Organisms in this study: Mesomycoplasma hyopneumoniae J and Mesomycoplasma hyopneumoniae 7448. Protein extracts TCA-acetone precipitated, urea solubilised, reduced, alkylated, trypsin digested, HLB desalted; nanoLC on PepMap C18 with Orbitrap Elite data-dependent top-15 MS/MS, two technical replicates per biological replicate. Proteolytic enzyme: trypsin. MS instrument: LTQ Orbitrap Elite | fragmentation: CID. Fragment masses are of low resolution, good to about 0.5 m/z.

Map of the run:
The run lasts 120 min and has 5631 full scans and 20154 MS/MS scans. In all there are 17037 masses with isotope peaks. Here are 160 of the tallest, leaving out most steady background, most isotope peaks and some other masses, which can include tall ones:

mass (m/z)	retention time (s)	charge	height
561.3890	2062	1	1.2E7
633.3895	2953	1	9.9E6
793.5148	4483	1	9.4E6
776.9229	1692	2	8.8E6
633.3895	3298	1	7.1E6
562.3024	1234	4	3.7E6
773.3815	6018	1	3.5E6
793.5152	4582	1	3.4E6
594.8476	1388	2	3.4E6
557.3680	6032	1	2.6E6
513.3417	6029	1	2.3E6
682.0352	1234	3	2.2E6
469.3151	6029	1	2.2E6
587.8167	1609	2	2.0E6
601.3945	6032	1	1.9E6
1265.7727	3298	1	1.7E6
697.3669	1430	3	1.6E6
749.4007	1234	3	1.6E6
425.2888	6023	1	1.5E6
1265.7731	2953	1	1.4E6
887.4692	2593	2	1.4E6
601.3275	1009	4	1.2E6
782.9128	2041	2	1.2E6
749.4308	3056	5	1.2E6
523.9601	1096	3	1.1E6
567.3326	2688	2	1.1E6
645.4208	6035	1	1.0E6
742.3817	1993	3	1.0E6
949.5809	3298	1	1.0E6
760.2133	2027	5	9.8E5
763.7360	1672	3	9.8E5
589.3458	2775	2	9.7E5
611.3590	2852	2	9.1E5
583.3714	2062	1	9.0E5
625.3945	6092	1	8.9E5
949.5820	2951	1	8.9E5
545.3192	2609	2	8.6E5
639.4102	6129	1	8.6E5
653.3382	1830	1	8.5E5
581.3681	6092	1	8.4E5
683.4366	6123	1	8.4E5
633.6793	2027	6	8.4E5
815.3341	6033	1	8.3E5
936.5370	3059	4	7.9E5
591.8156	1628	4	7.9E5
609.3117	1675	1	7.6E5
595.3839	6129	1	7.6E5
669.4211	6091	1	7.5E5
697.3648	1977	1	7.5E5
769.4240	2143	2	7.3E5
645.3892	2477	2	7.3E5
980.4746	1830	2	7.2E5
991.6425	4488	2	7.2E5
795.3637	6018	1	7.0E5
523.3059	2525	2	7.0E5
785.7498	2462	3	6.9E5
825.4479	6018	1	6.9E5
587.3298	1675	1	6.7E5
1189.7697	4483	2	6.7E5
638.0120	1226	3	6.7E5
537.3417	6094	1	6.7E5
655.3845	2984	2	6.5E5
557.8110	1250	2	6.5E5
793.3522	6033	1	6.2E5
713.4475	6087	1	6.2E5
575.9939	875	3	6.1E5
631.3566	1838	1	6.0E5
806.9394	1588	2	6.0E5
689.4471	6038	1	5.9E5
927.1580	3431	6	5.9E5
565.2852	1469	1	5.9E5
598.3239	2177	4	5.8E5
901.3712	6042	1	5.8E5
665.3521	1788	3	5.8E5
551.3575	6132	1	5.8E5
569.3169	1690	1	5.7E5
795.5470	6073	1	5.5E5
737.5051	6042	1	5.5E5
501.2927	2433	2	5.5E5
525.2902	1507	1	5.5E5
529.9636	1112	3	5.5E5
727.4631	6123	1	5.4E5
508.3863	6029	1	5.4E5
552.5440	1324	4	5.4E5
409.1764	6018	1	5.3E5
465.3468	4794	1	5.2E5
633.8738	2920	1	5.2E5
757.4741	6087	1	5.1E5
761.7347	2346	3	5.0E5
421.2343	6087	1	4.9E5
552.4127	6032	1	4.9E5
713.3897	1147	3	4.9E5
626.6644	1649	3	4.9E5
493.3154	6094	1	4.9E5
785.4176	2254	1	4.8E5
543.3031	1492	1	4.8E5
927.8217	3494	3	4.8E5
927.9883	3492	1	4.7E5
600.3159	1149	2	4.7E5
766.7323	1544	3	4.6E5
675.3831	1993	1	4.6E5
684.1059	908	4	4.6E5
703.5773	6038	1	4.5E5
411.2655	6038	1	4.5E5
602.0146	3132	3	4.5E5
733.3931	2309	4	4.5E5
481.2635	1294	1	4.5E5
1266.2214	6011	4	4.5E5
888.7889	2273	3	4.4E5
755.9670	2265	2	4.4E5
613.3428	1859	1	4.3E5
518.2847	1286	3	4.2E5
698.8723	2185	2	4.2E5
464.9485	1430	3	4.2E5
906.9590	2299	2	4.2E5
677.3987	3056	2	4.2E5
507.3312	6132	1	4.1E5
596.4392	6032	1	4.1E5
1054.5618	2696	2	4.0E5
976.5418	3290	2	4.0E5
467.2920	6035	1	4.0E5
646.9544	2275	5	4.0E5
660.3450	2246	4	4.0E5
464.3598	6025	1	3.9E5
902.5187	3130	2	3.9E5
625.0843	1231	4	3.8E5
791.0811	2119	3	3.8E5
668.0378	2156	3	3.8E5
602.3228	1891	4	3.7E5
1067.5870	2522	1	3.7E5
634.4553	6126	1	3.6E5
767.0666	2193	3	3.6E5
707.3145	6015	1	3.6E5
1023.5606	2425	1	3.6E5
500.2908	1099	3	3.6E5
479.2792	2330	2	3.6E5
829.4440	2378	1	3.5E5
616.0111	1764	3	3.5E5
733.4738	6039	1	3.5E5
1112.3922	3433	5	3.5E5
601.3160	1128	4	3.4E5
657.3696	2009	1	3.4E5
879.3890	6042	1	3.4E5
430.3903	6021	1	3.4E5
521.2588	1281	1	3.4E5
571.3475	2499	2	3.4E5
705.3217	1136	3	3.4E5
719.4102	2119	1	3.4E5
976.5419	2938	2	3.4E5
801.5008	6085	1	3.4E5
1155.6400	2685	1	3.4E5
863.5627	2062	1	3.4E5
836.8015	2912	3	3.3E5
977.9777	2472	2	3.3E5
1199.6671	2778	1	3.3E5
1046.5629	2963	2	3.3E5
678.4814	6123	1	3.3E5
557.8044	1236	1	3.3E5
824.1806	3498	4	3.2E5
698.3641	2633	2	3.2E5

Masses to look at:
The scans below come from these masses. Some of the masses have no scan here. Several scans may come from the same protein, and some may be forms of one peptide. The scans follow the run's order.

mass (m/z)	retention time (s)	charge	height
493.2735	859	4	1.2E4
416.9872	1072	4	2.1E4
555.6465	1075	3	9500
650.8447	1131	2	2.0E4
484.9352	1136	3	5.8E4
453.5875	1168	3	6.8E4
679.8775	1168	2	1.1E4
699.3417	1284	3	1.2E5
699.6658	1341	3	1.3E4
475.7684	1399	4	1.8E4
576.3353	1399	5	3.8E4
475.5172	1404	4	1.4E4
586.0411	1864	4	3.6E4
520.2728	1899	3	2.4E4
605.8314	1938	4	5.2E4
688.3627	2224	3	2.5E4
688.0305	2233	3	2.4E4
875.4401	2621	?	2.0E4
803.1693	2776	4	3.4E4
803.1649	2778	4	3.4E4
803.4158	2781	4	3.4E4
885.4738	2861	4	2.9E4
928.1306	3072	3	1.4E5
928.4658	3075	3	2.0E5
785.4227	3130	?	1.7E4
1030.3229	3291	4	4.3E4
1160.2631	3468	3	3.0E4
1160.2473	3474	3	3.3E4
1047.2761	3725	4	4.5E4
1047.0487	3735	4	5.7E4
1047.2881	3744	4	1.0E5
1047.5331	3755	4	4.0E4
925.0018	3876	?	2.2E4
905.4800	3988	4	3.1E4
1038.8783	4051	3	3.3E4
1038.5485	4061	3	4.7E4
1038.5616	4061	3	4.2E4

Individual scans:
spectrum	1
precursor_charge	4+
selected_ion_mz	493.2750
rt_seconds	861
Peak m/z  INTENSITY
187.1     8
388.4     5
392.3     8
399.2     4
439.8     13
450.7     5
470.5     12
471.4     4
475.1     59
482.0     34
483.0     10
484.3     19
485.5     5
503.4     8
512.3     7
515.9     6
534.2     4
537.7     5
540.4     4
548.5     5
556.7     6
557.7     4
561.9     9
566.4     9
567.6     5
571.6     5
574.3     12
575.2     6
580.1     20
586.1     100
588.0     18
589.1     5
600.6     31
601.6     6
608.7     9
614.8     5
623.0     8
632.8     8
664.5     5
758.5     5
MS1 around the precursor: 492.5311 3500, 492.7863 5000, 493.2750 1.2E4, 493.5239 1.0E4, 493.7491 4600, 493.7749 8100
Call: TLPKKLNNDGYTLIHDK, highly likely
Source protein: P216 surface protein (MHP7448_0496, Q4A7M7)
Identified fragments: a2 = 187.1, y3 = 399.2, y4 = 512.3, y15^3 = 586.1, b16^3 = 608.7, b11^2 = 623.0

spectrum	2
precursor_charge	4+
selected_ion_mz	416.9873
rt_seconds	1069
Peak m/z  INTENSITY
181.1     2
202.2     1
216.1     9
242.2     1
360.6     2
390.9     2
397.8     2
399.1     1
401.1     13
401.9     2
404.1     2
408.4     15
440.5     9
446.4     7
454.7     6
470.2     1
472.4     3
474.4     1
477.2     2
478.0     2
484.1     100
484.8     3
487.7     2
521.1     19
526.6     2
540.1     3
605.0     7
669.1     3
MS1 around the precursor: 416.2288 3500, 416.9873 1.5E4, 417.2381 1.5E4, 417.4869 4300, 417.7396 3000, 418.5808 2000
Call: SQIQELIKAKDYTK, almost certain
Source protein: P216 surface protein (MHP7448_0496, Q4A7M7)
Identified fragments: b2 = 216.1, y11^3 = 446.4, y8^2 or y12^3 = 484.1, y13-18^3 or y13-17^3 = 521.1, y10^2 = 605.0, y11^2 = 669.1

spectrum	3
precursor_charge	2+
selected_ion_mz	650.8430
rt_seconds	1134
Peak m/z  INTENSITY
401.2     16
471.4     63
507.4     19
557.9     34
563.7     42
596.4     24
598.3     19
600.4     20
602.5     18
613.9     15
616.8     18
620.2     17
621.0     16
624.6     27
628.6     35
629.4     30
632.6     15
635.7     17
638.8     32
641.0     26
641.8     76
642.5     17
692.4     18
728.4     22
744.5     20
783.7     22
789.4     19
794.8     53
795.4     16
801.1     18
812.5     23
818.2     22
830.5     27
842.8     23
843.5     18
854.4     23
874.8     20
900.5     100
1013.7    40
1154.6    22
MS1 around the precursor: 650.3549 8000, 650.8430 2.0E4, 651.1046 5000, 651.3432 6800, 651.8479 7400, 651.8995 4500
Call: SSILGDQEPNIK, almost certain
Source protein: P216 surface protein (MHP7448_0496, Q4A7M7)
Identified fragments: b4 = 401.2, y4 = 471.4, y9^2 = 507.4, y5 = 600.4, prec-18^2 = 641.8, y6 = 728.4, b8-18 = 812.5, b8 = 830.5, y7 = 843.5, y8 = 900.5, y9 = 1013.7, b11 = 1154.6

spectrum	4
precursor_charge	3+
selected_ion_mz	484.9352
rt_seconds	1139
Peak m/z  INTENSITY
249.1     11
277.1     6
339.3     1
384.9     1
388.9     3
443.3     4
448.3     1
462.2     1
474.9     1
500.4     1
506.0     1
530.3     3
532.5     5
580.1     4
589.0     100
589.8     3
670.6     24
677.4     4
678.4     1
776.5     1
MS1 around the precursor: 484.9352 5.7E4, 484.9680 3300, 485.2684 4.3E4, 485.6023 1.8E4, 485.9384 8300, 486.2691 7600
Call: LYLRTEFSPQAK, almost certain
Source protein: P216 surface protein (MHP7448_0496, Q4A7M7)
Identified fragments: a2 = 249.1, b2 = 277.1, b6^2 = 388.9, y4 = 443.3, y5 = 530.3, y9^2 = 532.5, y10-18^2 = 580.1, y10^2 = 589.0, y11^2 = 670.6, y6 = 677.4, y6 13C = 678.4, b6 = 776.5

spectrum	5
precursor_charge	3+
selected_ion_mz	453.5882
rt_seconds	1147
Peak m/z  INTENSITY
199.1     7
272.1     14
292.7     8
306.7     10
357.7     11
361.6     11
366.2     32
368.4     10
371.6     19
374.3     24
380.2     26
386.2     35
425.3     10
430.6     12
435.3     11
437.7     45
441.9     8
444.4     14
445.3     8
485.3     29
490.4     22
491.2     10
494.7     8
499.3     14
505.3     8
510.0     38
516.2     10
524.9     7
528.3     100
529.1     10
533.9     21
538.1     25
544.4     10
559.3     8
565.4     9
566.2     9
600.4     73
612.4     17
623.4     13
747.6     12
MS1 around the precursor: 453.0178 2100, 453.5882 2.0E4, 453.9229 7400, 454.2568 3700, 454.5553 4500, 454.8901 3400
Call: LKEQLFDVNPR, almost certain
Source protein: P216 surface protein (MHP7448_0496, Q4A7M7)
Identified fragments: y2 = 272.1, b5^2 = 306.7, y6^2 = 374.3, b6^2 = 380.2, y3 = 386.2, b7^2 = 437.7, y4 = 485.3, b4 = 499.3, b9^2 = 544.4, y9^2 = 559.3, y5 = 600.4, b5 = 612.4, y10^2 = 623.4, y6 = 747.6

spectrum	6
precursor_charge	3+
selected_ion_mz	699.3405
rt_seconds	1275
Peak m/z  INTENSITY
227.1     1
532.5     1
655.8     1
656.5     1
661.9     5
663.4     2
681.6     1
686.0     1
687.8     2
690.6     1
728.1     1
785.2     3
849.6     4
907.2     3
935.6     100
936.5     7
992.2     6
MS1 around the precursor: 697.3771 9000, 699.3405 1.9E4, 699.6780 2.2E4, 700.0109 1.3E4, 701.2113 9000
Call: IIGDENEFDQNNRLQYK, almost certain
Source protein: P216 surface protein (MHP7448_0496, Q4A7M7)
Identified fragments: y16^3 = 661.9, y12^2 = 785.2, y13^2 = 849.6, y14^2 = 907.2, y7 or y15^2 = 935.6, y16^2 = 992.2

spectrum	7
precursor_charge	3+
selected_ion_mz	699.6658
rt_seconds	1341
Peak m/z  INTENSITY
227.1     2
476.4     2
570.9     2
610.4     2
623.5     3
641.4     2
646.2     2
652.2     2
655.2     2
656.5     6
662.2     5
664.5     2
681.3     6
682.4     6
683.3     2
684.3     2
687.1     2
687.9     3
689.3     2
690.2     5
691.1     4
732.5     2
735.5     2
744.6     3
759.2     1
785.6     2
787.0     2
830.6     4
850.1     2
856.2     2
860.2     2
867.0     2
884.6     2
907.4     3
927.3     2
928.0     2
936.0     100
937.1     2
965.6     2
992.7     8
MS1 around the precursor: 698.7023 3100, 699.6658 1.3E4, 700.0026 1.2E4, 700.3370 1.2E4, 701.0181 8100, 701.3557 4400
Call: IIGDEN[Deamidated]EFDQNNRLQYK, less likely / IIGDENEFDQ[Deamidated]NNRLQYK, less likely
These differ only in where the modification sits.
Source protein: P216 surface protein (MHP7448_0496, Q4A7M7), if the peptide is right
Identified fragments for the first candidate: y16^3 = 662.2, y12^2 = 785.6, b14^2 = 830.6, y13^2 = 850.1, y14^2 = 907.4, y15^2 = 936.0, y16^2 = 992.7

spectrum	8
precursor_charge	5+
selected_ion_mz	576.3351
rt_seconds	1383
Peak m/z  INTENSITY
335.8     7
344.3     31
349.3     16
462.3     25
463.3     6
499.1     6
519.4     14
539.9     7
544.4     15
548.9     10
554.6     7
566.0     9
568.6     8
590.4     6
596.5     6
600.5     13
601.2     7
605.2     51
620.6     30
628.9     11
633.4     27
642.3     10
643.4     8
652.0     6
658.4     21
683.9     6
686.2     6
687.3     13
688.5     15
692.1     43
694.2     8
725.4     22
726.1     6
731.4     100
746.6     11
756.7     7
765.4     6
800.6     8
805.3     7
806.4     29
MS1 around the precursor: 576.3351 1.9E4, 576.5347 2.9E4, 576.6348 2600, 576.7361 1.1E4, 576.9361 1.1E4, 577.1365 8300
Call: KLNNDGYTLIHDKLKKPVIPQISSR, almost certain
Source protein: P216 surface protein (MHP7448_0496, Q4A7M7)
Identified fragments: y6^2 = 344.3, y3 = 349.3, y4 = 462.3, y4 13C = 463.3, y5 = 590.4, y16^3 = 620.6, b6 = 642.3, y17^3 = 658.4, y6 = 687.3, y18^3 = 692.1, b19^3 = 731.4, y7 = 800.6, b21^3 = 806.4

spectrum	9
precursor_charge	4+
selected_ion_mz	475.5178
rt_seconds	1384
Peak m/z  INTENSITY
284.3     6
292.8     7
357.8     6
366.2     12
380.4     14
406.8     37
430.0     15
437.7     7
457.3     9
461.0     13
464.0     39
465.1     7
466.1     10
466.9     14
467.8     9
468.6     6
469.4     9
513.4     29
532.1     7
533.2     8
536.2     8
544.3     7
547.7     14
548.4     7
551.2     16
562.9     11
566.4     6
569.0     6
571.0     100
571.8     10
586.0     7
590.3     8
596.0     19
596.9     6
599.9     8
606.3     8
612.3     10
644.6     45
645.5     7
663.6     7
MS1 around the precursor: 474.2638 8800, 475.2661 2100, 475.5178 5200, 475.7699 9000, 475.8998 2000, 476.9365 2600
Relative to scan 5, the neutral mass is about 540.30 Da heavier. Recurring here: scan 5's b5, b6^2 and b9^2. Moved by the same mass, divided by the ion's charge: that scan's y6^2 to 644.6 (y11^2 here).
Call: LKEQLFDVNPRIPSSR, almost certain
Source protein: P216 surface protein (MHP7448_0496, Q4A7M7)
Identified fragments: b6^2 = 380.4, y7^2 = 406.8, y11^3 = 430.0, y8^2 = 464.0, y9^2 = 513.4, b9^2 = 544.3, y10^2 = 571.0, b5 = 612.3, y11^2 = 644.6

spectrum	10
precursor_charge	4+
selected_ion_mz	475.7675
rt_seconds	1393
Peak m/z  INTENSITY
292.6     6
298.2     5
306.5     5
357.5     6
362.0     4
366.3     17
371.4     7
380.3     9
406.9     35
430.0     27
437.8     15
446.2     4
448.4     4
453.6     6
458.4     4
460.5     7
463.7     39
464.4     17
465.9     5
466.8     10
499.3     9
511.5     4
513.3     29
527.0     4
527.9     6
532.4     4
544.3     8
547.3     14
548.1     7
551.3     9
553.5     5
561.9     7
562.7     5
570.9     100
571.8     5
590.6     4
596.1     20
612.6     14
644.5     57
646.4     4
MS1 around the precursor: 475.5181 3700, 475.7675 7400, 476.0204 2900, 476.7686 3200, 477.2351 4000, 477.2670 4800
Call: LKEQLFDVNPRIPSSR via the M+1 peak, almost certain
Source protein: P216 surface protein (MHP7448_0496, Q4A7M7)
Identified fragments: b3 = 371.4, b6^2 = 380.3, y7^2 = 406.9, b7^2 = 437.8, y8^2 = 463.7, b4 = 499.3, y9^2 = 513.3, b9^2 = 544.3, y10^2 = 570.9, b5 = 612.6, y11^2 = 644.5

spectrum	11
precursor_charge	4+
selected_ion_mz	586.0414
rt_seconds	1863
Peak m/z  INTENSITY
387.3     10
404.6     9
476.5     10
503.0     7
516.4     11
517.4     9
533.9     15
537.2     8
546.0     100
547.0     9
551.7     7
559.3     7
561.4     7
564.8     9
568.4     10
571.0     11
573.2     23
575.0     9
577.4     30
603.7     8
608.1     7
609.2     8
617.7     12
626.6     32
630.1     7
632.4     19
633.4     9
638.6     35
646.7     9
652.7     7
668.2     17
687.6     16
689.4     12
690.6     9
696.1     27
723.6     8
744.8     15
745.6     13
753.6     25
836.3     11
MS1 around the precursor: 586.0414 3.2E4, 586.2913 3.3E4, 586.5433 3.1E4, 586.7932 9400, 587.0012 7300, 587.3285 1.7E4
Call: FHYAIGFDDNAGKFNQEVIR, almost certain
Source protein: P216 surface protein (MHP7448_0496, Q4A7M7)
Identified fragments: y3 = 387.3, b8^2 = 476.5, y13^3 = 503.0, y4 = 516.4, b9^2 = 533.9, y9^2 = 546.0, y14^3 = 551.7, b11^2 = 626.6, b5 = 632.4, b5 13C = 633.4, y11^2 = 638.6, b6 = 689.4, y12^2 = 696.1, y13^2 = 753.6

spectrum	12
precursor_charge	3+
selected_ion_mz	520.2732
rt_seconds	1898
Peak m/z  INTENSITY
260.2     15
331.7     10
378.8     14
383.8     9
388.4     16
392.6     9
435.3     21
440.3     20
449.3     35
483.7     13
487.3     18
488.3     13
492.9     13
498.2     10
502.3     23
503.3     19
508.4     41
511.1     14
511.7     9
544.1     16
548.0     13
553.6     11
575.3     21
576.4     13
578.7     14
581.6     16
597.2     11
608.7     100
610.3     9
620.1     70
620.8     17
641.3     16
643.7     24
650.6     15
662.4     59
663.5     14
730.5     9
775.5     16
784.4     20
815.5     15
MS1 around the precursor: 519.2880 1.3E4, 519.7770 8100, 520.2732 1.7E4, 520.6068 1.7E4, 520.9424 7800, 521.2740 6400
Call: YKDETFLSSIDLK, almost certain
Source protein: P216 surface protein (MHP7448_0496, Q4A7M7)
Identified fragments: y2 = 260.2, y6^2 = 331.7, b6-18^2 = 383.8, y7^2 = 388.4, b7-18^2 = 440.3, b7^2 = 449.3, b8-18^2 = 483.7, y4 = 488.3, b8^2 = 492.9, y5 = 575.3, b11-18^2 = 641.3, b11^2 = 650.6, y6 = 662.4, y6 13C = 663.5, y7 = 775.5, b6 = 784.4

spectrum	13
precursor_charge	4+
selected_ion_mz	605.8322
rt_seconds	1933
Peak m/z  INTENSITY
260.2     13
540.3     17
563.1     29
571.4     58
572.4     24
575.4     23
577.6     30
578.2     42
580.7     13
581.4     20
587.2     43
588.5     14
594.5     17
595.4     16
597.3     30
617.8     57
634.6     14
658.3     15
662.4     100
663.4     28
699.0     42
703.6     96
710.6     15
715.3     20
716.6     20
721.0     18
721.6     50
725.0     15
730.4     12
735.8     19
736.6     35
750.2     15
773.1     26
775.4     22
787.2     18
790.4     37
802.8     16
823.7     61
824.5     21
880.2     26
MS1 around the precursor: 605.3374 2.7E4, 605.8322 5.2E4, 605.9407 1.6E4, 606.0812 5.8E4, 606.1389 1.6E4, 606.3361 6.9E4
Against scan 12, the neutral mass is about 861.50 Da heavier. Recurring here: that scan's y2, y5, y6 and y7. Shifted by that mass, divided by the ion's charge: that scan's b7^2 to 880.2 (b14^2 here).
Call: TILKDYKYKDETFLSSIDLK, almost certain
Source protein: P216 surface protein (MHP7448_0496, Q4A7M7)
Identified fragments: y2 = 260.2, b5 = 571.4, b5 13C = 572.4, y5 = 575.4, b14^3 = 587.2, y15^3 = 617.8, y11^2 = 634.6, y6 = 662.4, y6 13C = 663.4, b12^2 = 750.2, y7 = 775.4, b13^2 = 823.7, b14^2 = 880.2

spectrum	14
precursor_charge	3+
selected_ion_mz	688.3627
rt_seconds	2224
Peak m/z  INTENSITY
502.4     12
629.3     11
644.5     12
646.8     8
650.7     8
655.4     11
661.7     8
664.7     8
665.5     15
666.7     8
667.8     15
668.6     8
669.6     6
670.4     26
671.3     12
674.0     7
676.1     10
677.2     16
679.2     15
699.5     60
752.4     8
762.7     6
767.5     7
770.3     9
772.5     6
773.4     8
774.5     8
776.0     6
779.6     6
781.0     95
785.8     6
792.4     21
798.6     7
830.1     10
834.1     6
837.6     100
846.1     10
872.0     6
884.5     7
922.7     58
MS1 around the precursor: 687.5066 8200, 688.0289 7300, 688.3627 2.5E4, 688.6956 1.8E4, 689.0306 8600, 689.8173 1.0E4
Call: AFGLLYPGVNEELEQARR via the M+1 peak, highly likely
Source protein: P216 surface protein (MHP7448_0496, Q4A7M7)
Identified fragments: b5 = 502.4, y17^3 = 664.7, b6 = 665.5, y12^2 = 699.5, y6 = 772.5, y13^2 = 781.0, y14^2 = 837.6, y7-17 = 884.5, y16^2 = 922.7

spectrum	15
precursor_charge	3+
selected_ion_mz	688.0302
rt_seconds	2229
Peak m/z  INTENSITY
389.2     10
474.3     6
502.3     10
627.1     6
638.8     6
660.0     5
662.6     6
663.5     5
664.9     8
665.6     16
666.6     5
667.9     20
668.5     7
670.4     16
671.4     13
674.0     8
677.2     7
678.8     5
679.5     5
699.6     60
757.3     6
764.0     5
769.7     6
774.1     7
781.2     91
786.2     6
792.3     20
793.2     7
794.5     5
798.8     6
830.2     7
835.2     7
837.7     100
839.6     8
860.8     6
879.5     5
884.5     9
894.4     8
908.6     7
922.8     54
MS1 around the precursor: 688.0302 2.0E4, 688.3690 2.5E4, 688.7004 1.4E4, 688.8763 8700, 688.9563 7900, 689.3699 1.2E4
Call: AFGLLYPGVNEELEQARR, highly likely
Source protein: P216 surface protein (MHP7448_0496, Q4A7M7)
Identified fragments: b4 = 389.2, b5 = 502.3, y12^2 = 699.6, y13^2 = 781.2, y14^2 = 837.7, y7-17 = 884.5, y15^2 = 894.4, y16^2 = 922.8

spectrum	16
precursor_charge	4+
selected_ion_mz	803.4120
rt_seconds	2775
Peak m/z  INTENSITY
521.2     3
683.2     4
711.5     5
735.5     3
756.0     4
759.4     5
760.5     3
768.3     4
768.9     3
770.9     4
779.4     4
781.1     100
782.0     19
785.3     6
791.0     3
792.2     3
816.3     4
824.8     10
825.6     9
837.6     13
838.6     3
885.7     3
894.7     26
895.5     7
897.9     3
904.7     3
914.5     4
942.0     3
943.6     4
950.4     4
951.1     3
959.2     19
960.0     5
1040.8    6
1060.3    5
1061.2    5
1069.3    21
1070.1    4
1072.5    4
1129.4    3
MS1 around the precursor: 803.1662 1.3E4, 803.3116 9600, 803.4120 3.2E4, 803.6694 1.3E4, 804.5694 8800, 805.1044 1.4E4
Call: LGQKAGLQFEGYEN[Deamidated]LPSDFNLEDLKNIR via the M+1 peak, about even / LGQKAGLQFEGYEN[Deamidated]LPSDFNLEDLKN[Deamidated]IR, less likely / LGQKAGLQFEGYENLPSDFN[Deamidated]LEDLKN[Deamidated]IR, less likely
Source protein: P216 surface protein (MHP7448_0496, Q4A7M7), if the peptide is right
Identified fragments for the first candidate: b14^2 = 768.9, b8-17 = 779.4, y13^2 = 781.1, y14^2 = 837.6, y15^2 = 894.7, b9 = 943.6, y16^2 = 959.2, y18^2 = 1069.3, b10 = 1072.5

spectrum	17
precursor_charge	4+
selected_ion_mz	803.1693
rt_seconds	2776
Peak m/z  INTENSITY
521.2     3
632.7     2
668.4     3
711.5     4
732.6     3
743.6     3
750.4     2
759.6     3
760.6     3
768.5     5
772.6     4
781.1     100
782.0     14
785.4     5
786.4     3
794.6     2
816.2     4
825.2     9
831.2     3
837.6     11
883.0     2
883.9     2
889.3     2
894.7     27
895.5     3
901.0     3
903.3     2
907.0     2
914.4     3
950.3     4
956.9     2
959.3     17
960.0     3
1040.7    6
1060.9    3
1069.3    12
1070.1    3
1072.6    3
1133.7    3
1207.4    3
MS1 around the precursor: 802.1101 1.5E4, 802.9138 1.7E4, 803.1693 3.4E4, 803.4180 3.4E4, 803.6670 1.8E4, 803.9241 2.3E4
Call: LGQKAGLQFEGYENLPSDFNLEDLKNIR via the M+1 peak, more likely than not / LGQKAGLQFEGYENLPSDFNLEDLKN[Deamidated]IR, less likely / LGQKAGLQFEGYEN[Deamidated]LPSDFNLEDLKNIR, less likely
Source protein: P216 surface protein (MHP7448_0496, Q4A7M7)
Identified fragments for the first candidate: b7 = 668.4, y13^2 = 781.1, b15^2 = 825.2, y14^2 = 837.6, y15^2 = 894.7, y16^2 = 959.3, y17^2 = 1040.7, y18^2 = 1069.3, b10 = 1072.6, y19^2 = 1133.7

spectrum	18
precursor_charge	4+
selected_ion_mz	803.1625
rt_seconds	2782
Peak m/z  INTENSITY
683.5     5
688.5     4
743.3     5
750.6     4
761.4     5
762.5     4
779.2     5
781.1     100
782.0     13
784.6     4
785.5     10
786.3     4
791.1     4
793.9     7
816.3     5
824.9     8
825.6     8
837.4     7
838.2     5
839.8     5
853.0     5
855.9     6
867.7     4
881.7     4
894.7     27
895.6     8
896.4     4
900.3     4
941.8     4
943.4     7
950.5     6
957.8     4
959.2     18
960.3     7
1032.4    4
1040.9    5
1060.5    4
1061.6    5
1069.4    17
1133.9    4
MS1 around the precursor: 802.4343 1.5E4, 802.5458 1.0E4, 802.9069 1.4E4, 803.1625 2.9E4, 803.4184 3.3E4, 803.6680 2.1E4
Call: LGQKAGLQFEGYEN[Deamidated]LPSDFNLEDLKNIR, less likely / LGQKAGLQFEGYENLPSDFNLEDLKN[Deamidated]IR, less likely / LGQKAGLQFEGYENLPSDFN[Deamidated]LEDLKNIR, less likely / LGQKAGLQFEGYENLPSDFNLEDLKNIR via the M+1 peak, less likely
Source protein: P216 surface protein (MHP7448_0496, Q4A7M7), if the peptide is right
Identified fragments for the first candidate: y13^2 = 781.1, y15^2 = 894.7, b9 = 943.4, y16^2 = 959.2, y18^2 = 1069.4

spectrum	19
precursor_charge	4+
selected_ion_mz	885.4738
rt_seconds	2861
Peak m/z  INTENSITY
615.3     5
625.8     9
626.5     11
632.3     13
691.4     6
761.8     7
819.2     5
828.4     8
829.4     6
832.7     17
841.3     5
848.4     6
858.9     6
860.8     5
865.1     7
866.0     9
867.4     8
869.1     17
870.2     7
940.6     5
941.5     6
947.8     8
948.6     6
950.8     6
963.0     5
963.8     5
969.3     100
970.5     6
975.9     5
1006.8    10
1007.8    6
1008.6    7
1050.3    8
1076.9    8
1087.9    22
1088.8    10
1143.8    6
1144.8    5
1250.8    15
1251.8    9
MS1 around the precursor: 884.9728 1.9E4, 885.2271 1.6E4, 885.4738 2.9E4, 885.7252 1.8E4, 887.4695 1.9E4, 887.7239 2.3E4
Call: FKDQIPVDASGN[Deamidated]ISDKWLASIPLVIHQQM[Oxidation]LR via the M+2 peak, more likely than not / FKDQIPVDASGNISDKWLASIPLVIHQQM[Oxidation]LR via the M+3 peak, less likely
Either deamidation, or the instrument picked a heavier isotope.
Source protein: P216 surface protein (MHP7448_0496, Q4A7M7)
Identified fragments for the first candidate: b5-17 = 615.3, y10^2 = 625.8, b5 = 632.3, y5 = 691.4, b16^2 = 858.9, y7 = 941.5, y26^3 = 969.3, y27^3 = 1006.8, b18^2 = 1008.6, y29^3 or b20^2 = 1087.9, y10 = 1250.8, y10 13C = 1251.8

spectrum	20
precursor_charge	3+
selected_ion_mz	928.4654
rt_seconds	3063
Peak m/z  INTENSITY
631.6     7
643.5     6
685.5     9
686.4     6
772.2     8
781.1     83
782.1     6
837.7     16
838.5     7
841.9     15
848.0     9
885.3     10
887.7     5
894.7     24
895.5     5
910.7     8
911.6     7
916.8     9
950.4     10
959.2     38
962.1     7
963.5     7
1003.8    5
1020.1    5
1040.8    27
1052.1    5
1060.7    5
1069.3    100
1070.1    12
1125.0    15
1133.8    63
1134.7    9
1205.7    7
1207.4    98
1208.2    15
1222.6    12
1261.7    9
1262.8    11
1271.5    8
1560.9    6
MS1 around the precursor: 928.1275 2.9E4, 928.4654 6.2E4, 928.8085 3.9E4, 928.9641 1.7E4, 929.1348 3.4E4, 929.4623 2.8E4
Call: AGLQFEGYENLPSDFNLEDLKNIR via the M+1 peak, about even / AGLQFEGYEN[Deamidated]LPSDFNLEDLKNIR, less likely / AGLQFEGYENLPSDFN[Deamidated]LEDLKNIR, less likely
Either deamidation, or the instrument picked a heavier isotope.
Source protein: P216 surface protein (MHP7448_0496, Q4A7M7)
Identified fragments for the first candidate: y10^2 = 631.6, y5 = 643.5, y13^2 = 781.1, y14^2 = 837.7, y21-18^3 = 841.9, y21^3 = 848.0, y7 = 887.7, y15^2 = 894.7, y16^2 = 959.2, y17^2 = 1040.8, y18^2 = 1069.3, y19^2 = 1133.8, y20^2 = 1207.4, b11 = 1222.6, y10 = 1261.7, y21^2 = 1271.5, y13 = 1560.9

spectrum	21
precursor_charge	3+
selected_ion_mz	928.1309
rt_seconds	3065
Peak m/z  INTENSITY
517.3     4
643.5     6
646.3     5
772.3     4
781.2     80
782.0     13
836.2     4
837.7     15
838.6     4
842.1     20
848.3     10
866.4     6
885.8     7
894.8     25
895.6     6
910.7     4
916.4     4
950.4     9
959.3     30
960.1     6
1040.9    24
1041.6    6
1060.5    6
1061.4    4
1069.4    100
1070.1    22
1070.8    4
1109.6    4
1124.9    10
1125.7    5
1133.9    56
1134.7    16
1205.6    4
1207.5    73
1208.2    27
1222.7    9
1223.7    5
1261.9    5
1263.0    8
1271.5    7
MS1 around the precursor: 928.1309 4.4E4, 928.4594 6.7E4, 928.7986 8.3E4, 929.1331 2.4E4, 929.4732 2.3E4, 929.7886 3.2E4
Call: AGLQFEGYENLPSDFNLEDLKNIR, highly likely
Source protein: P216 surface protein (MHP7448_0496, Q4A7M7)
Identified fragments: b5 = 517.3, y5 = 643.5, b6 = 646.3, y13^2 = 781.2, y14^2 = 837.7, y21-18^3 or y21-17^3 = 842.1, b8 = 866.4, y15^2 = 894.8, y16-18^2 or y16-17^2 = 950.4, y16^2 = 959.3, y17^2 = 1040.9, y18^2 = 1069.4, b19^2 = 1070.8, b10 = 1109.6, y19-18^2 or y19-17^2 = 1124.9, y19^2 = 1133.9, b11-17 = 1205.6, y20^2 = 1207.5, b11 = 1222.7, b11 13C = 1223.7, y10 = 1261.9

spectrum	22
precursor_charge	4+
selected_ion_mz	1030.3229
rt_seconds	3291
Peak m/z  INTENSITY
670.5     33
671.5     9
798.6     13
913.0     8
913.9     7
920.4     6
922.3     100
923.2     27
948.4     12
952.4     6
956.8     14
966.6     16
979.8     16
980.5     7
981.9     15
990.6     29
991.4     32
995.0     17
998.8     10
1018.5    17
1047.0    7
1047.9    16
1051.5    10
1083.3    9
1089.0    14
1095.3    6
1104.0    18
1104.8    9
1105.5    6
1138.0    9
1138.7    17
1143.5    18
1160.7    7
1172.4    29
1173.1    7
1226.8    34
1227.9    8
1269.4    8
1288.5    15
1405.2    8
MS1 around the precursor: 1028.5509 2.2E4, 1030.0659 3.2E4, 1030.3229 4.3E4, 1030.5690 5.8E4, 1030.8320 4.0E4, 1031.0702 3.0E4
Call: AALGQYSYIVDKNFNNLIIHPLSNFSAQSIKPLALTR via the M+1 peak, less likely / AALGQYSYIVDKN[Deamidated]FNNLIIHPLSNFSAQSIKPLALTR, less likely / AALGQYSYIVDKNFNNLIIHPLSN[Deamidated]FSAQSIKPLALTR, less likely / AALGQYSYIVDKNFN[Deamidated]NLIIHPLSNFSAQSIKPLALTR, less likely
Source protein: P216 surface protein (MHP7448_0496, Q4A7M7), if the peptide is right
Identified fragments for the first candidate: y6 = 670.5, y6 13C = 671.5, y7 = 798.6, y17^2 = 922.3, b17^2 = 956.8, y26^3 = 979.8, y9-18 = 980.5, y18-18^2 or y9-17 = 981.9, y18^2 = 990.6, y9 = 998.8, y19^2 = 1047.0, y29^3 = 1089.0, y20^2 = 1104.0, b20^2 = 1138.0, y31^3 = 1172.4, y32^3 = 1226.8, y33^3 = 1269.4, y34^3 = 1288.5, y25^2 = 1405.2

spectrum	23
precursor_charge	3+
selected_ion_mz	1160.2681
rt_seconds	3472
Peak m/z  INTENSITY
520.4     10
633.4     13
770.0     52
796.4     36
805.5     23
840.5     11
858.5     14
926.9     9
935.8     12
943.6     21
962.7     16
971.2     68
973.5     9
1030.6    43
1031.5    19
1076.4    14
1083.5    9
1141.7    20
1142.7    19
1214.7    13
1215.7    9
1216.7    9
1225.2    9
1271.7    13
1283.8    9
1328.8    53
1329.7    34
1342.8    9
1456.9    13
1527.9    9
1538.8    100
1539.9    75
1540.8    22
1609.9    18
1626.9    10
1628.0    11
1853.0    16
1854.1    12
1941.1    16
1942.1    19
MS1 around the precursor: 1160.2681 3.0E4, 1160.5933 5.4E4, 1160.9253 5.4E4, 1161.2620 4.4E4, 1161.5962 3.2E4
Call: SKLEADTIDQLNQAVENAPLGLQSFYLDTER, highly likely
Source protein: P216 surface protein (MHP7448_0496, Q4A7M7)
Identified fragments: y4 = 520.4, y5 = 633.4, y13^2 = 770.0, y6 = 796.4, b8-18 = 840.5, b8 = 858.5, b17^2 = 935.8, y7 = 943.6, b18^2 = 971.2, b9 = 973.5, y8 = 1030.6, y8 13C = 1031.5, b20^2 or y19^2 = 1076.4, b10-18 = 1083.5, b11 = 1214.7, b11 13C = 1215.7, b23^2 = 1225.2, y10 = 1271.7, y11 or b12 = 1328.8, b13 = 1456.9, b14 = 1527.9, y13 = 1538.8, y13 13C = 1539.9, y14 = 1609.9, b15 = 1626.9, b15 13C = 1628.0, y16 = 1853.0, y16 13C = 1854.1, b18 = 1941.1, b18 13C = 1942.1

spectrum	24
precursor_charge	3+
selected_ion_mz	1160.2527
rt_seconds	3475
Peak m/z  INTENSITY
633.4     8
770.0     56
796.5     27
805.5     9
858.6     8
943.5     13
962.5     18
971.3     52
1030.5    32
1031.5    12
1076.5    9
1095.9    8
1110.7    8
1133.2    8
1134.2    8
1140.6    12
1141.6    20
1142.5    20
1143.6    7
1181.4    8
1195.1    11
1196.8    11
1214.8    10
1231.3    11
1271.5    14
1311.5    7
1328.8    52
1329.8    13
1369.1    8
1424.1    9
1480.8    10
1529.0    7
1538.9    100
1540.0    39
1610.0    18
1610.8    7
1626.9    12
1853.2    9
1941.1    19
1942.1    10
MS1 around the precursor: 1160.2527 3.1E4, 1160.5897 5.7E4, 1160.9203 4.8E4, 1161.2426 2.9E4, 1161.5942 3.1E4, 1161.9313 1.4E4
Same precursor as scan 23 and at about the same time. Shared peaks include scan 23's b18^2, y5, y6, y7, y8, y13, y13^2 and y14.
Call: SKLEADTIDQLNQAVENAPLGLQSFYLDTER, highly likely
Source protein: P216 surface protein (MHP7448_0496, Q4A7M7)
Identified fragments: y5 = 633.4, y13^2 = 770.0, y6 = 796.5, b8 = 858.6, y7 = 943.5, b18^2 = 971.3, y8 = 1030.5, y8 13C = 1031.5, y19^2 or b20^2 = 1076.5, b21-18^2 = 1095.9, y20^2 = 1133.2, y9-18 = 1140.6, y9-17 = 1141.6, b11-18 = 1196.8, b11 = 1214.8, y23^2 = 1311.5, b12 or y11 = 1328.8, b26^2 = 1424.1, b27^2 = 1480.8, b28-18^2 = 1529.0, y13 = 1538.9, y13 13C = 1540.0, y14 = 1610.0, y14 13C = 1610.8, b15 = 1626.9, b18 = 1941.1, b18 13C = 1942.1

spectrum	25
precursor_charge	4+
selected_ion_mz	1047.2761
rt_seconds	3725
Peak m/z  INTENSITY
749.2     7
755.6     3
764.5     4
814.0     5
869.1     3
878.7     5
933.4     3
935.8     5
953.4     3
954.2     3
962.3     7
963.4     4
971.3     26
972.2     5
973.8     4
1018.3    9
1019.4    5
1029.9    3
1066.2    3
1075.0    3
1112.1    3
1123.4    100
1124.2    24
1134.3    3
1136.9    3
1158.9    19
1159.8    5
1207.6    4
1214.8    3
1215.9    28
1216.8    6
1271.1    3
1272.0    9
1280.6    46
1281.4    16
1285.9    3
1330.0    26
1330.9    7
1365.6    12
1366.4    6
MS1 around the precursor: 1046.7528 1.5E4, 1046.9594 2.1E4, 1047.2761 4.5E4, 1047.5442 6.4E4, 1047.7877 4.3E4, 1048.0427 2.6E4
Call: SKLEADTIDQLNQAVENAPLGLQSFYLDTERFGVFQ[Deamidated]K, about even / SKLEADTIDQLNQAVENAPLGLQ[Deamidated]SFYLDTERFGVFQK, less likely
These differ only in where the modification sits.
Source protein: P216 surface protein (MHP7448_0496, Q4A7M7), if the peptide is right
Identified fragments for the first candidate: b18^2 = 971.3, y17^2 = 1018.3, y18^2 = 1075.0, y19^2 = 1123.4, y20^2 = 1158.9, b11 = 1214.8, y21^2 or b23-18^2 = 1215.9, y22-18^2 or y22-17^2 = 1272.0, y22^2 = 1280.6, y23^2 = 1330.0, y24^2 = 1365.6

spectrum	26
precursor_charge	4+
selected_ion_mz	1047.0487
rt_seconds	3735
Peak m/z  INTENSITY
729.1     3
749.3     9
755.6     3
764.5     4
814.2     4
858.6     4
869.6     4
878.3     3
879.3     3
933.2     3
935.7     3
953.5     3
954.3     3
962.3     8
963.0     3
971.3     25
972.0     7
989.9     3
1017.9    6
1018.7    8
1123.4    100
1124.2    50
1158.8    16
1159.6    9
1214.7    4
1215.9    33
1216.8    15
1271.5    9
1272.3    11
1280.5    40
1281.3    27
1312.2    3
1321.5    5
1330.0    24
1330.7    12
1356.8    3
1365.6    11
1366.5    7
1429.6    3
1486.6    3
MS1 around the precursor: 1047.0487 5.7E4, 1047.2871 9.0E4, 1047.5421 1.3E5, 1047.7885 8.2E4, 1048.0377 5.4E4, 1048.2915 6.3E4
Against scan 23, the neutral mass is about 706.38 Da heavier. The peaks in common include that scan's b8, b11 and b18^2. Moved by the same mass, divided by the ion's charge: scan 23's y13^2 to 1123.4 (y19^2 here).
Call: SKLEADTIDQLNQAVENAPLGLQSFYLDTERFGVFQK, highly likely
Source protein: P216 surface protein (MHP7448_0496, Q4A7M7)
Identified fragments: b13^2 = 729.1, y19^3 = 749.3, b14^2 = 764.5, b15^2 = 814.2, b8 = 858.6, y15^2 = 933.2, b18-18^2 or b18-17^2 = 962.3, b18^2 = 971.3, y19^2 = 1123.4, y20^2 = 1158.8, b11 = 1214.7, y21^2 = 1215.9, y22-18^2 or y22-17^2 = 1271.5, y22^2 = 1280.5, y23^2 = 1330.0, y24^2 = 1365.6, y26^2 = 1486.6

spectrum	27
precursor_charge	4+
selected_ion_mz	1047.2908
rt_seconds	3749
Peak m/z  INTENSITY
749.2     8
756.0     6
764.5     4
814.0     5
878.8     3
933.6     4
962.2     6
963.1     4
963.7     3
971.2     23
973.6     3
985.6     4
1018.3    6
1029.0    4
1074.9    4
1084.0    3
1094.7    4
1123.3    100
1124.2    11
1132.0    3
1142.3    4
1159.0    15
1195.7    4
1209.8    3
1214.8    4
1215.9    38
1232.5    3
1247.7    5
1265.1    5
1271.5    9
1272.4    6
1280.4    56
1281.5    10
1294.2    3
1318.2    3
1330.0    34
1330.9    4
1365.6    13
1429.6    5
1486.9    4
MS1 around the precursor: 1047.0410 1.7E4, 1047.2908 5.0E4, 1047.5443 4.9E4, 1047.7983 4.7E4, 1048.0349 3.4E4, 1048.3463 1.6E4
Call: SKLEADTIDQLNQAVENAPLGLQSFYLDTERFGVFQ[Deamidated]K, less likely / SKLEADTIDQLNQAVENAPLGLQ[Deamidated]SFYLDTERFGVFQK, less likely / SKLEADTIDQLNQAVEN[Deamidated]APLGLQSFYLDTERFGVFQK, less likely / SKLEADTIDQLNQAVENAPLGLQSFYLDTERFGVFQK via the M+1 peak, less likely
Either deamidation, or the instrument picked a heavier isotope.
Source protein: P216 surface protein (MHP7448_0496, Q4A7M7)
Identified fragments for the first candidate: b14^2 = 764.5, b15^2 = 814.0, y15^2 = 933.6, b18^2 = 971.2, b9 = 973.6, y19^2 = 1123.3, y20^2 = 1159.0, b11 = 1214.8, y21^2 = 1215.9, y22-18^2 = 1271.5, y22^2 = 1280.4, y23^2 = 1330.0, y24^2 = 1365.6, y26^2 = 1486.9

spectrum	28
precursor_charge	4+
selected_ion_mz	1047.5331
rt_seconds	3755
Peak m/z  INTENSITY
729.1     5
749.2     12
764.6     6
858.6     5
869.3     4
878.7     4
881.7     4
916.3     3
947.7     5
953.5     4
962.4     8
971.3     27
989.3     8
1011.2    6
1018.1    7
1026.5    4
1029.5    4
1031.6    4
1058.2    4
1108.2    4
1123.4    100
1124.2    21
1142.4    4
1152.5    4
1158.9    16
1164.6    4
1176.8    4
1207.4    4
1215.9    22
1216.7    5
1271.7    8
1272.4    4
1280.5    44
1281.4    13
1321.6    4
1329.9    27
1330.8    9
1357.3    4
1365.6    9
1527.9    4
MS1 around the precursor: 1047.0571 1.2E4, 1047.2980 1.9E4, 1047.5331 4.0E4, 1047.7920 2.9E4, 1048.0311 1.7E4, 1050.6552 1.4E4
Call: SKLEADTIDQLNQAVENAPLGLQSFYLDTERFGVFQ[Deamidated]K via the M+1 peak, about even / SKLEADTIDQ[Deamidated]LNQAVENAPLGLQSFYLDTERFGVFQK via the M+1 peak, less likely / SKLEADTIDQLNQAVEN[Deamidated]APLGLQ[Deamidated]SFYLDTERFGVFQK, less likely / SKLEADTIDQLNQAVEN[Deamidated]APLGLQSFYLDTERFGVFQ[Deamidated]K, less likely
Source protein: P216 surface protein (MHP7448_0496, Q4A7M7), if the peptide is right
Identified fragments for the first candidate: b13^2 = 729.1, b14^2 = 764.6, b8 = 858.6, b18-17^2 or b18-18^2 = 962.4, b18^2 = 971.3, y19^2 = 1123.4, y20^2 = 1158.9, y21^2 or b23-18^2 = 1215.9, y22^2 = 1280.5, y23^2 = 1329.9, y24^2 = 1365.6, b14 = 1527.9

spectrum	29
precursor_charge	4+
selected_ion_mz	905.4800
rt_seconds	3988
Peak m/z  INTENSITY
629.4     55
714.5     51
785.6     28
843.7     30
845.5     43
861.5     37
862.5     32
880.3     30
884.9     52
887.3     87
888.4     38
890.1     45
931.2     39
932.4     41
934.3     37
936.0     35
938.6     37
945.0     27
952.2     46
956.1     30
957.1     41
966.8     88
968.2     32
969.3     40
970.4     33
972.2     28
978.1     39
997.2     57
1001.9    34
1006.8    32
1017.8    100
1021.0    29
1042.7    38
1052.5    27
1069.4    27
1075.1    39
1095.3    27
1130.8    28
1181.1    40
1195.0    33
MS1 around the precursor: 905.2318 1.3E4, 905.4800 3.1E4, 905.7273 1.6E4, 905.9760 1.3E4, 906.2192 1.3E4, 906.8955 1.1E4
Call: DNFKLSLLDFNNYYDGEIKAPEFGLPLFLPK via the M+1 peak, about even / DNFKLSLLDFN[Deamidated]NYYDGEIKAPEFGLPLFLPK, less likely / DNFKLSLLDFNN[Deamidated]YYDGEIKAPEFGLPLFLPK, less likely / DN[Deamidated]FKLSLLDFNNYYDGEIKAPEFGLPLFLPK, less likely
Source protein: P216 surface protein (MHP7448_0496, Q4A7M7)
Identified fragments for the first candidate: y6 = 714.5, y14^2 = 785.6, y8 = 884.9, b15^2 = 932.4, y24^3 = 934.3, y17^2 = 936.0, y25^3 = 972.2, y18^2 = 1017.8, y29^3 = 1130.8, b20^2 = 1181.1

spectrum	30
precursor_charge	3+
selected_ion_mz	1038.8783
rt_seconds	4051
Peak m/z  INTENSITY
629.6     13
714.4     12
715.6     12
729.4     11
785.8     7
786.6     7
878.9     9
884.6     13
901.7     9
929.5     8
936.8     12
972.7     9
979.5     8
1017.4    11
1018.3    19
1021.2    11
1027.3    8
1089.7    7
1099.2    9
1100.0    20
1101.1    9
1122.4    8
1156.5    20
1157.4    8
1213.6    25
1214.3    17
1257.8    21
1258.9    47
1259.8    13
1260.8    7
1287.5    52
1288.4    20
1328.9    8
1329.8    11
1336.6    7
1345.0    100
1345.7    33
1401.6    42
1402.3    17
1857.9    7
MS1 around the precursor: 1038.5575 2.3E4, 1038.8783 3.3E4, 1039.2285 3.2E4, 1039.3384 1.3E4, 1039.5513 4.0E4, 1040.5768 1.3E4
Call: LSLLDFNN[Deamidated]YYDGEIKAPEFGLPLFLPK, about even / LSLLDFN[Deamidated]NYYDGEIKAPEFGLPLFLPK, less likely
These differ only in where the modification sits.
Source protein: P216 surface protein (MHP7448_0496, Q4A7M7), if the peptide is right
Identified fragments for the first candidate: y11^2 = 629.6, y6 = 714.4, y13^2 = 729.4, y14^2 = 785.8, b7-17 = 786.6, y16^2 = 878.9, y8 = 884.6, b16^2 = 929.5, y18^2 = 1017.4, y19^2 = 1099.2, y20^2 = 1156.5, y21^2 = 1213.6, y11 = 1257.8, y22^2 = 1287.5, y12 = 1328.9, y23^2 = 1345.0, y24^2 = 1401.6, b16 = 1857.9

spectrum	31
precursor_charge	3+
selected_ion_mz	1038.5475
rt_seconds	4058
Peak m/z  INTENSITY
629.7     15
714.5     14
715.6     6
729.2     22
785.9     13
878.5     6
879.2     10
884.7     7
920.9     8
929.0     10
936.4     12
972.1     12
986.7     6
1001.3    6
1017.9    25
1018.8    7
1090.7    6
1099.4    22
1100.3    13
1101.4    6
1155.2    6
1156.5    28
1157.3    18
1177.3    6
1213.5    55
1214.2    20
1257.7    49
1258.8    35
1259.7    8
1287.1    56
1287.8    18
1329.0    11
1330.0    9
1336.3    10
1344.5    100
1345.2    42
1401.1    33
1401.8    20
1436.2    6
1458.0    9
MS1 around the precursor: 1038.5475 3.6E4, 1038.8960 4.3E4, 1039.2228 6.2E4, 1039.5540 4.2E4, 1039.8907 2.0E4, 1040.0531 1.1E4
Call: LSLLDFNNYYDGEIKAPEFGLPLFLPK, almost certain
Source protein: P216 surface protein (MHP7448_0496, Q4A7M7)
Identified fragments: y11^2 = 629.7, y6 = 714.5, y6 13C = 715.6, y13^2 = 729.2, y14^2 = 785.9, y16^2 = 878.5, b16^2 = 929.0, y17^2 = 936.4, y25^3 = 972.1, y18^2 = 1017.9, y19^2 = 1099.4, y20^2 = 1156.5, y21^2 = 1213.5, y11 = 1257.7, y11 13C = 1258.8, y22^2 = 1287.1, y23^2 = 1344.5, y24^2 = 1401.1, b25^2 = 1436.2

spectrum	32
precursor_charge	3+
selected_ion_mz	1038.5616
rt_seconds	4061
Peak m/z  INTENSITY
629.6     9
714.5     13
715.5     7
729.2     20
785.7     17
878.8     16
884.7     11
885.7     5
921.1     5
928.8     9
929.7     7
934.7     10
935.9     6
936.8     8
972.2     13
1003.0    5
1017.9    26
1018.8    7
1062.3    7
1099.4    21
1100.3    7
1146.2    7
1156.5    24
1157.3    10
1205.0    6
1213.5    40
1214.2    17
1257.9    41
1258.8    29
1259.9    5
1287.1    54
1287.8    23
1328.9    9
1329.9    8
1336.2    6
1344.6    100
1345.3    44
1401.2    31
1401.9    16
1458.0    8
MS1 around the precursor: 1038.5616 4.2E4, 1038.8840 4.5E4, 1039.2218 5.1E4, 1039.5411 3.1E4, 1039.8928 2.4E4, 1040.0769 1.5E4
Same precursor as scan 31 and at about the same time. Recurring here: scan 31's y16^2, y18^2, y19^2, y20^2, y21^2, y22^2, y23^2 and y25^3.
Call: LSLLDFNNYYDGEIKAPEFGLPLFLPK, highly likely
Source protein: P216 surface protein (MHP7448_0496, Q4A7M7)
Identified fragments: y11^2 = 629.6, y6 = 714.5, y6 13C = 715.5, y13^2 = 729.2, y14^2 = 785.7, y16^2 = 878.8, y8 = 884.7, y8 13C = 885.7, y25^3 = 972.2, y18^2 = 1017.9, y19^2 = 1099.4, y20^2 = 1156.5, y21^2 = 1213.5, y11 = 1257.9, y11 13C = 1258.8, y22^2 = 1287.1, y12 = 1328.9, y12 13C = 1329.9, y23^2 = 1344.6

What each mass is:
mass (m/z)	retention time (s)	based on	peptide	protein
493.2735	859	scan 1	TLPKKLNNDGYTLIHDK	P216 surface protein (Q4A7M7)
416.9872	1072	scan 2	SQIQELIKAKDYTK	P216 surface protein (Q4A7M7)
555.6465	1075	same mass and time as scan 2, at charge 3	SQIQELIKAKDYTK	P216 surface protein (Q4A7M7)
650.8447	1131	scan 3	SSILGDQEPNIK	P216 surface protein (Q4A7M7)
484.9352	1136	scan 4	LYLRTEFSPQAK	P216 surface protein (Q4A7M7)
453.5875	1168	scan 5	LKEQLFDVNPR	P216 surface protein (Q4A7M7)
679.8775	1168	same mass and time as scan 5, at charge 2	LKEQLFDVNPR	P216 surface protein (Q4A7M7)
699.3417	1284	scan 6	IIGDENEFDQNNRLQYK	P216 surface protein (Q4A7M7)
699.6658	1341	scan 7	IIGDEN[Deamidated]EFDQNNRLQYK (only a guess)	P216 surface protein (Q4A7M7), if the peptide is right
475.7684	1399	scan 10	LKEQLFDVNPRIPSSR via the M+1 peak	P216 surface protein (Q4A7M7)
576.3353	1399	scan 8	KLNNDGYTLIHDKLKKPVIPQISSR	P216 surface protein (Q4A7M7)
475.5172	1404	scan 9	LKEQLFDVNPRIPSSR	P216 surface protein (Q4A7M7)
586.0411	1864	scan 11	FHYAIGFDDNAGKFNQEVIR	P216 surface protein (Q4A7M7)
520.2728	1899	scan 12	YKDETFLSSIDLK	P216 surface protein (Q4A7M7)
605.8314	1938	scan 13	TILKDYKYKDETFLSSIDLK	P216 surface protein (Q4A7M7)
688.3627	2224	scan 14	AFGLLYPGVNEELEQARR via the M+1 peak	P216 surface protein (Q4A7M7)
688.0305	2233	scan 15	AFGLLYPGVNEELEQARR	P216 surface protein (Q4A7M7)
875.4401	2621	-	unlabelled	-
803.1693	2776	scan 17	LGQKAGLQFEGYENLPSDFNLEDLKNIR via the M+1 peak (modification uncertain)	P216 surface protein (Q4A7M7)
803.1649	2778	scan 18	LGQKAGLQFEGYEN[Deamidated]LPSDFNLEDLKNIR (only a guess)	P216 surface protein (Q4A7M7), if the peptide is right
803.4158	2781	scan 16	LGQKAGLQFEGYEN[Deamidated]LPSDFNLEDLKNIR via the M+1 peak (only a guess)	P216 surface protein (Q4A7M7), if the peptide is right
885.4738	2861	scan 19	FKDQIPVDASGN[Deamidated]ISDKWLASIPLVIHQQM[Oxidation]LR via the M+2 peak (uncertain)	P216 surface protein (Q4A7M7)
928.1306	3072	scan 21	AGLQFEGYENLPSDFNLEDLKNIR	P216 surface protein (Q4A7M7)
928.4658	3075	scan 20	AGLQFEGYENLPSDFNLEDLKNIR via the M+1 peak (uncertain)	P216 surface protein (Q4A7M7)
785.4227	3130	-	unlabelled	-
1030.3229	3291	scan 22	AALGQYSYIVDKNFNNLIIHPLSNFSAQSIKPLALTR via the M+1 peak (only a guess)	P216 surface protein (Q4A7M7), if the peptide is right
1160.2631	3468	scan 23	SKLEADTIDQLNQAVENAPLGLQSFYLDTER	P216 surface protein (Q4A7M7)
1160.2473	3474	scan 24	SKLEADTIDQLNQAVENAPLGLQSFYLDTER	P216 surface protein (Q4A7M7)
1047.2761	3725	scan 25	SKLEADTIDQLNQAVENAPLGLQSFYLDTERFGVFQ[Deamidated]K (only a guess)	P216 surface protein (Q4A7M7), if the peptide is right
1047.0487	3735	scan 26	SKLEADTIDQLNQAVENAPLGLQSFYLDTERFGVFQK	P216 surface protein (Q4A7M7)
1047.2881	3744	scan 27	SKLEADTIDQLNQAVENAPLGLQSFYLDTERFGVFQ[Deamidated]K (uncertain)	P216 surface protein (Q4A7M7)
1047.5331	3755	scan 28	SKLEADTIDQLNQAVENAPLGLQSFYLDTERFGVFQ[Deamidated]K via the M+1 peak (uncertain)	P216 surface protein (Q4A7M7), if the peptide is right
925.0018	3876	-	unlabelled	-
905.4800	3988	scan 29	DNFKLSLLDFNNYYDGEIKAPEFGLPLFLPK via the M+1 peak (modification uncertain)	P216 surface protein (Q4A7M7)
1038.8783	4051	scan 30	LSLLDFNN[Deamidated]YYDGEIKAPEFGLPLFLPK (uncertain)	P216 surface protein (Q4A7M7), if the peptide is right
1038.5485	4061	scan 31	LSLLDFNNYYDGEIKAPEFGLPLFLPK	P216 surface protein (Q4A7M7)
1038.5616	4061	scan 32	LSLLDFNNYYDGEIKAPEFGLPLFLPK	P216 surface protein (Q4A7M7)

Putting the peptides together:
- Scans 1, 2, 3, 4, 5, 6, 8, 9, 10, 11, 12, 13, 14, 15, 17, 19, 20, 21, 23, 24, 26, 27, 29, 31 and 32: 19 peptides of P216 surface protein (MHP7448_0496, Q4A7M7). These scans cover residues 274-305, 461-472, 494-511, 594-607, 624-639, 695-722, 732-762, 811-827, 925-944, 958-994, 1009-1037 and 1211-1241 of its 1885 residues. Scans 7, 16, 18, 22, 25, 28 and 30 may belong here too.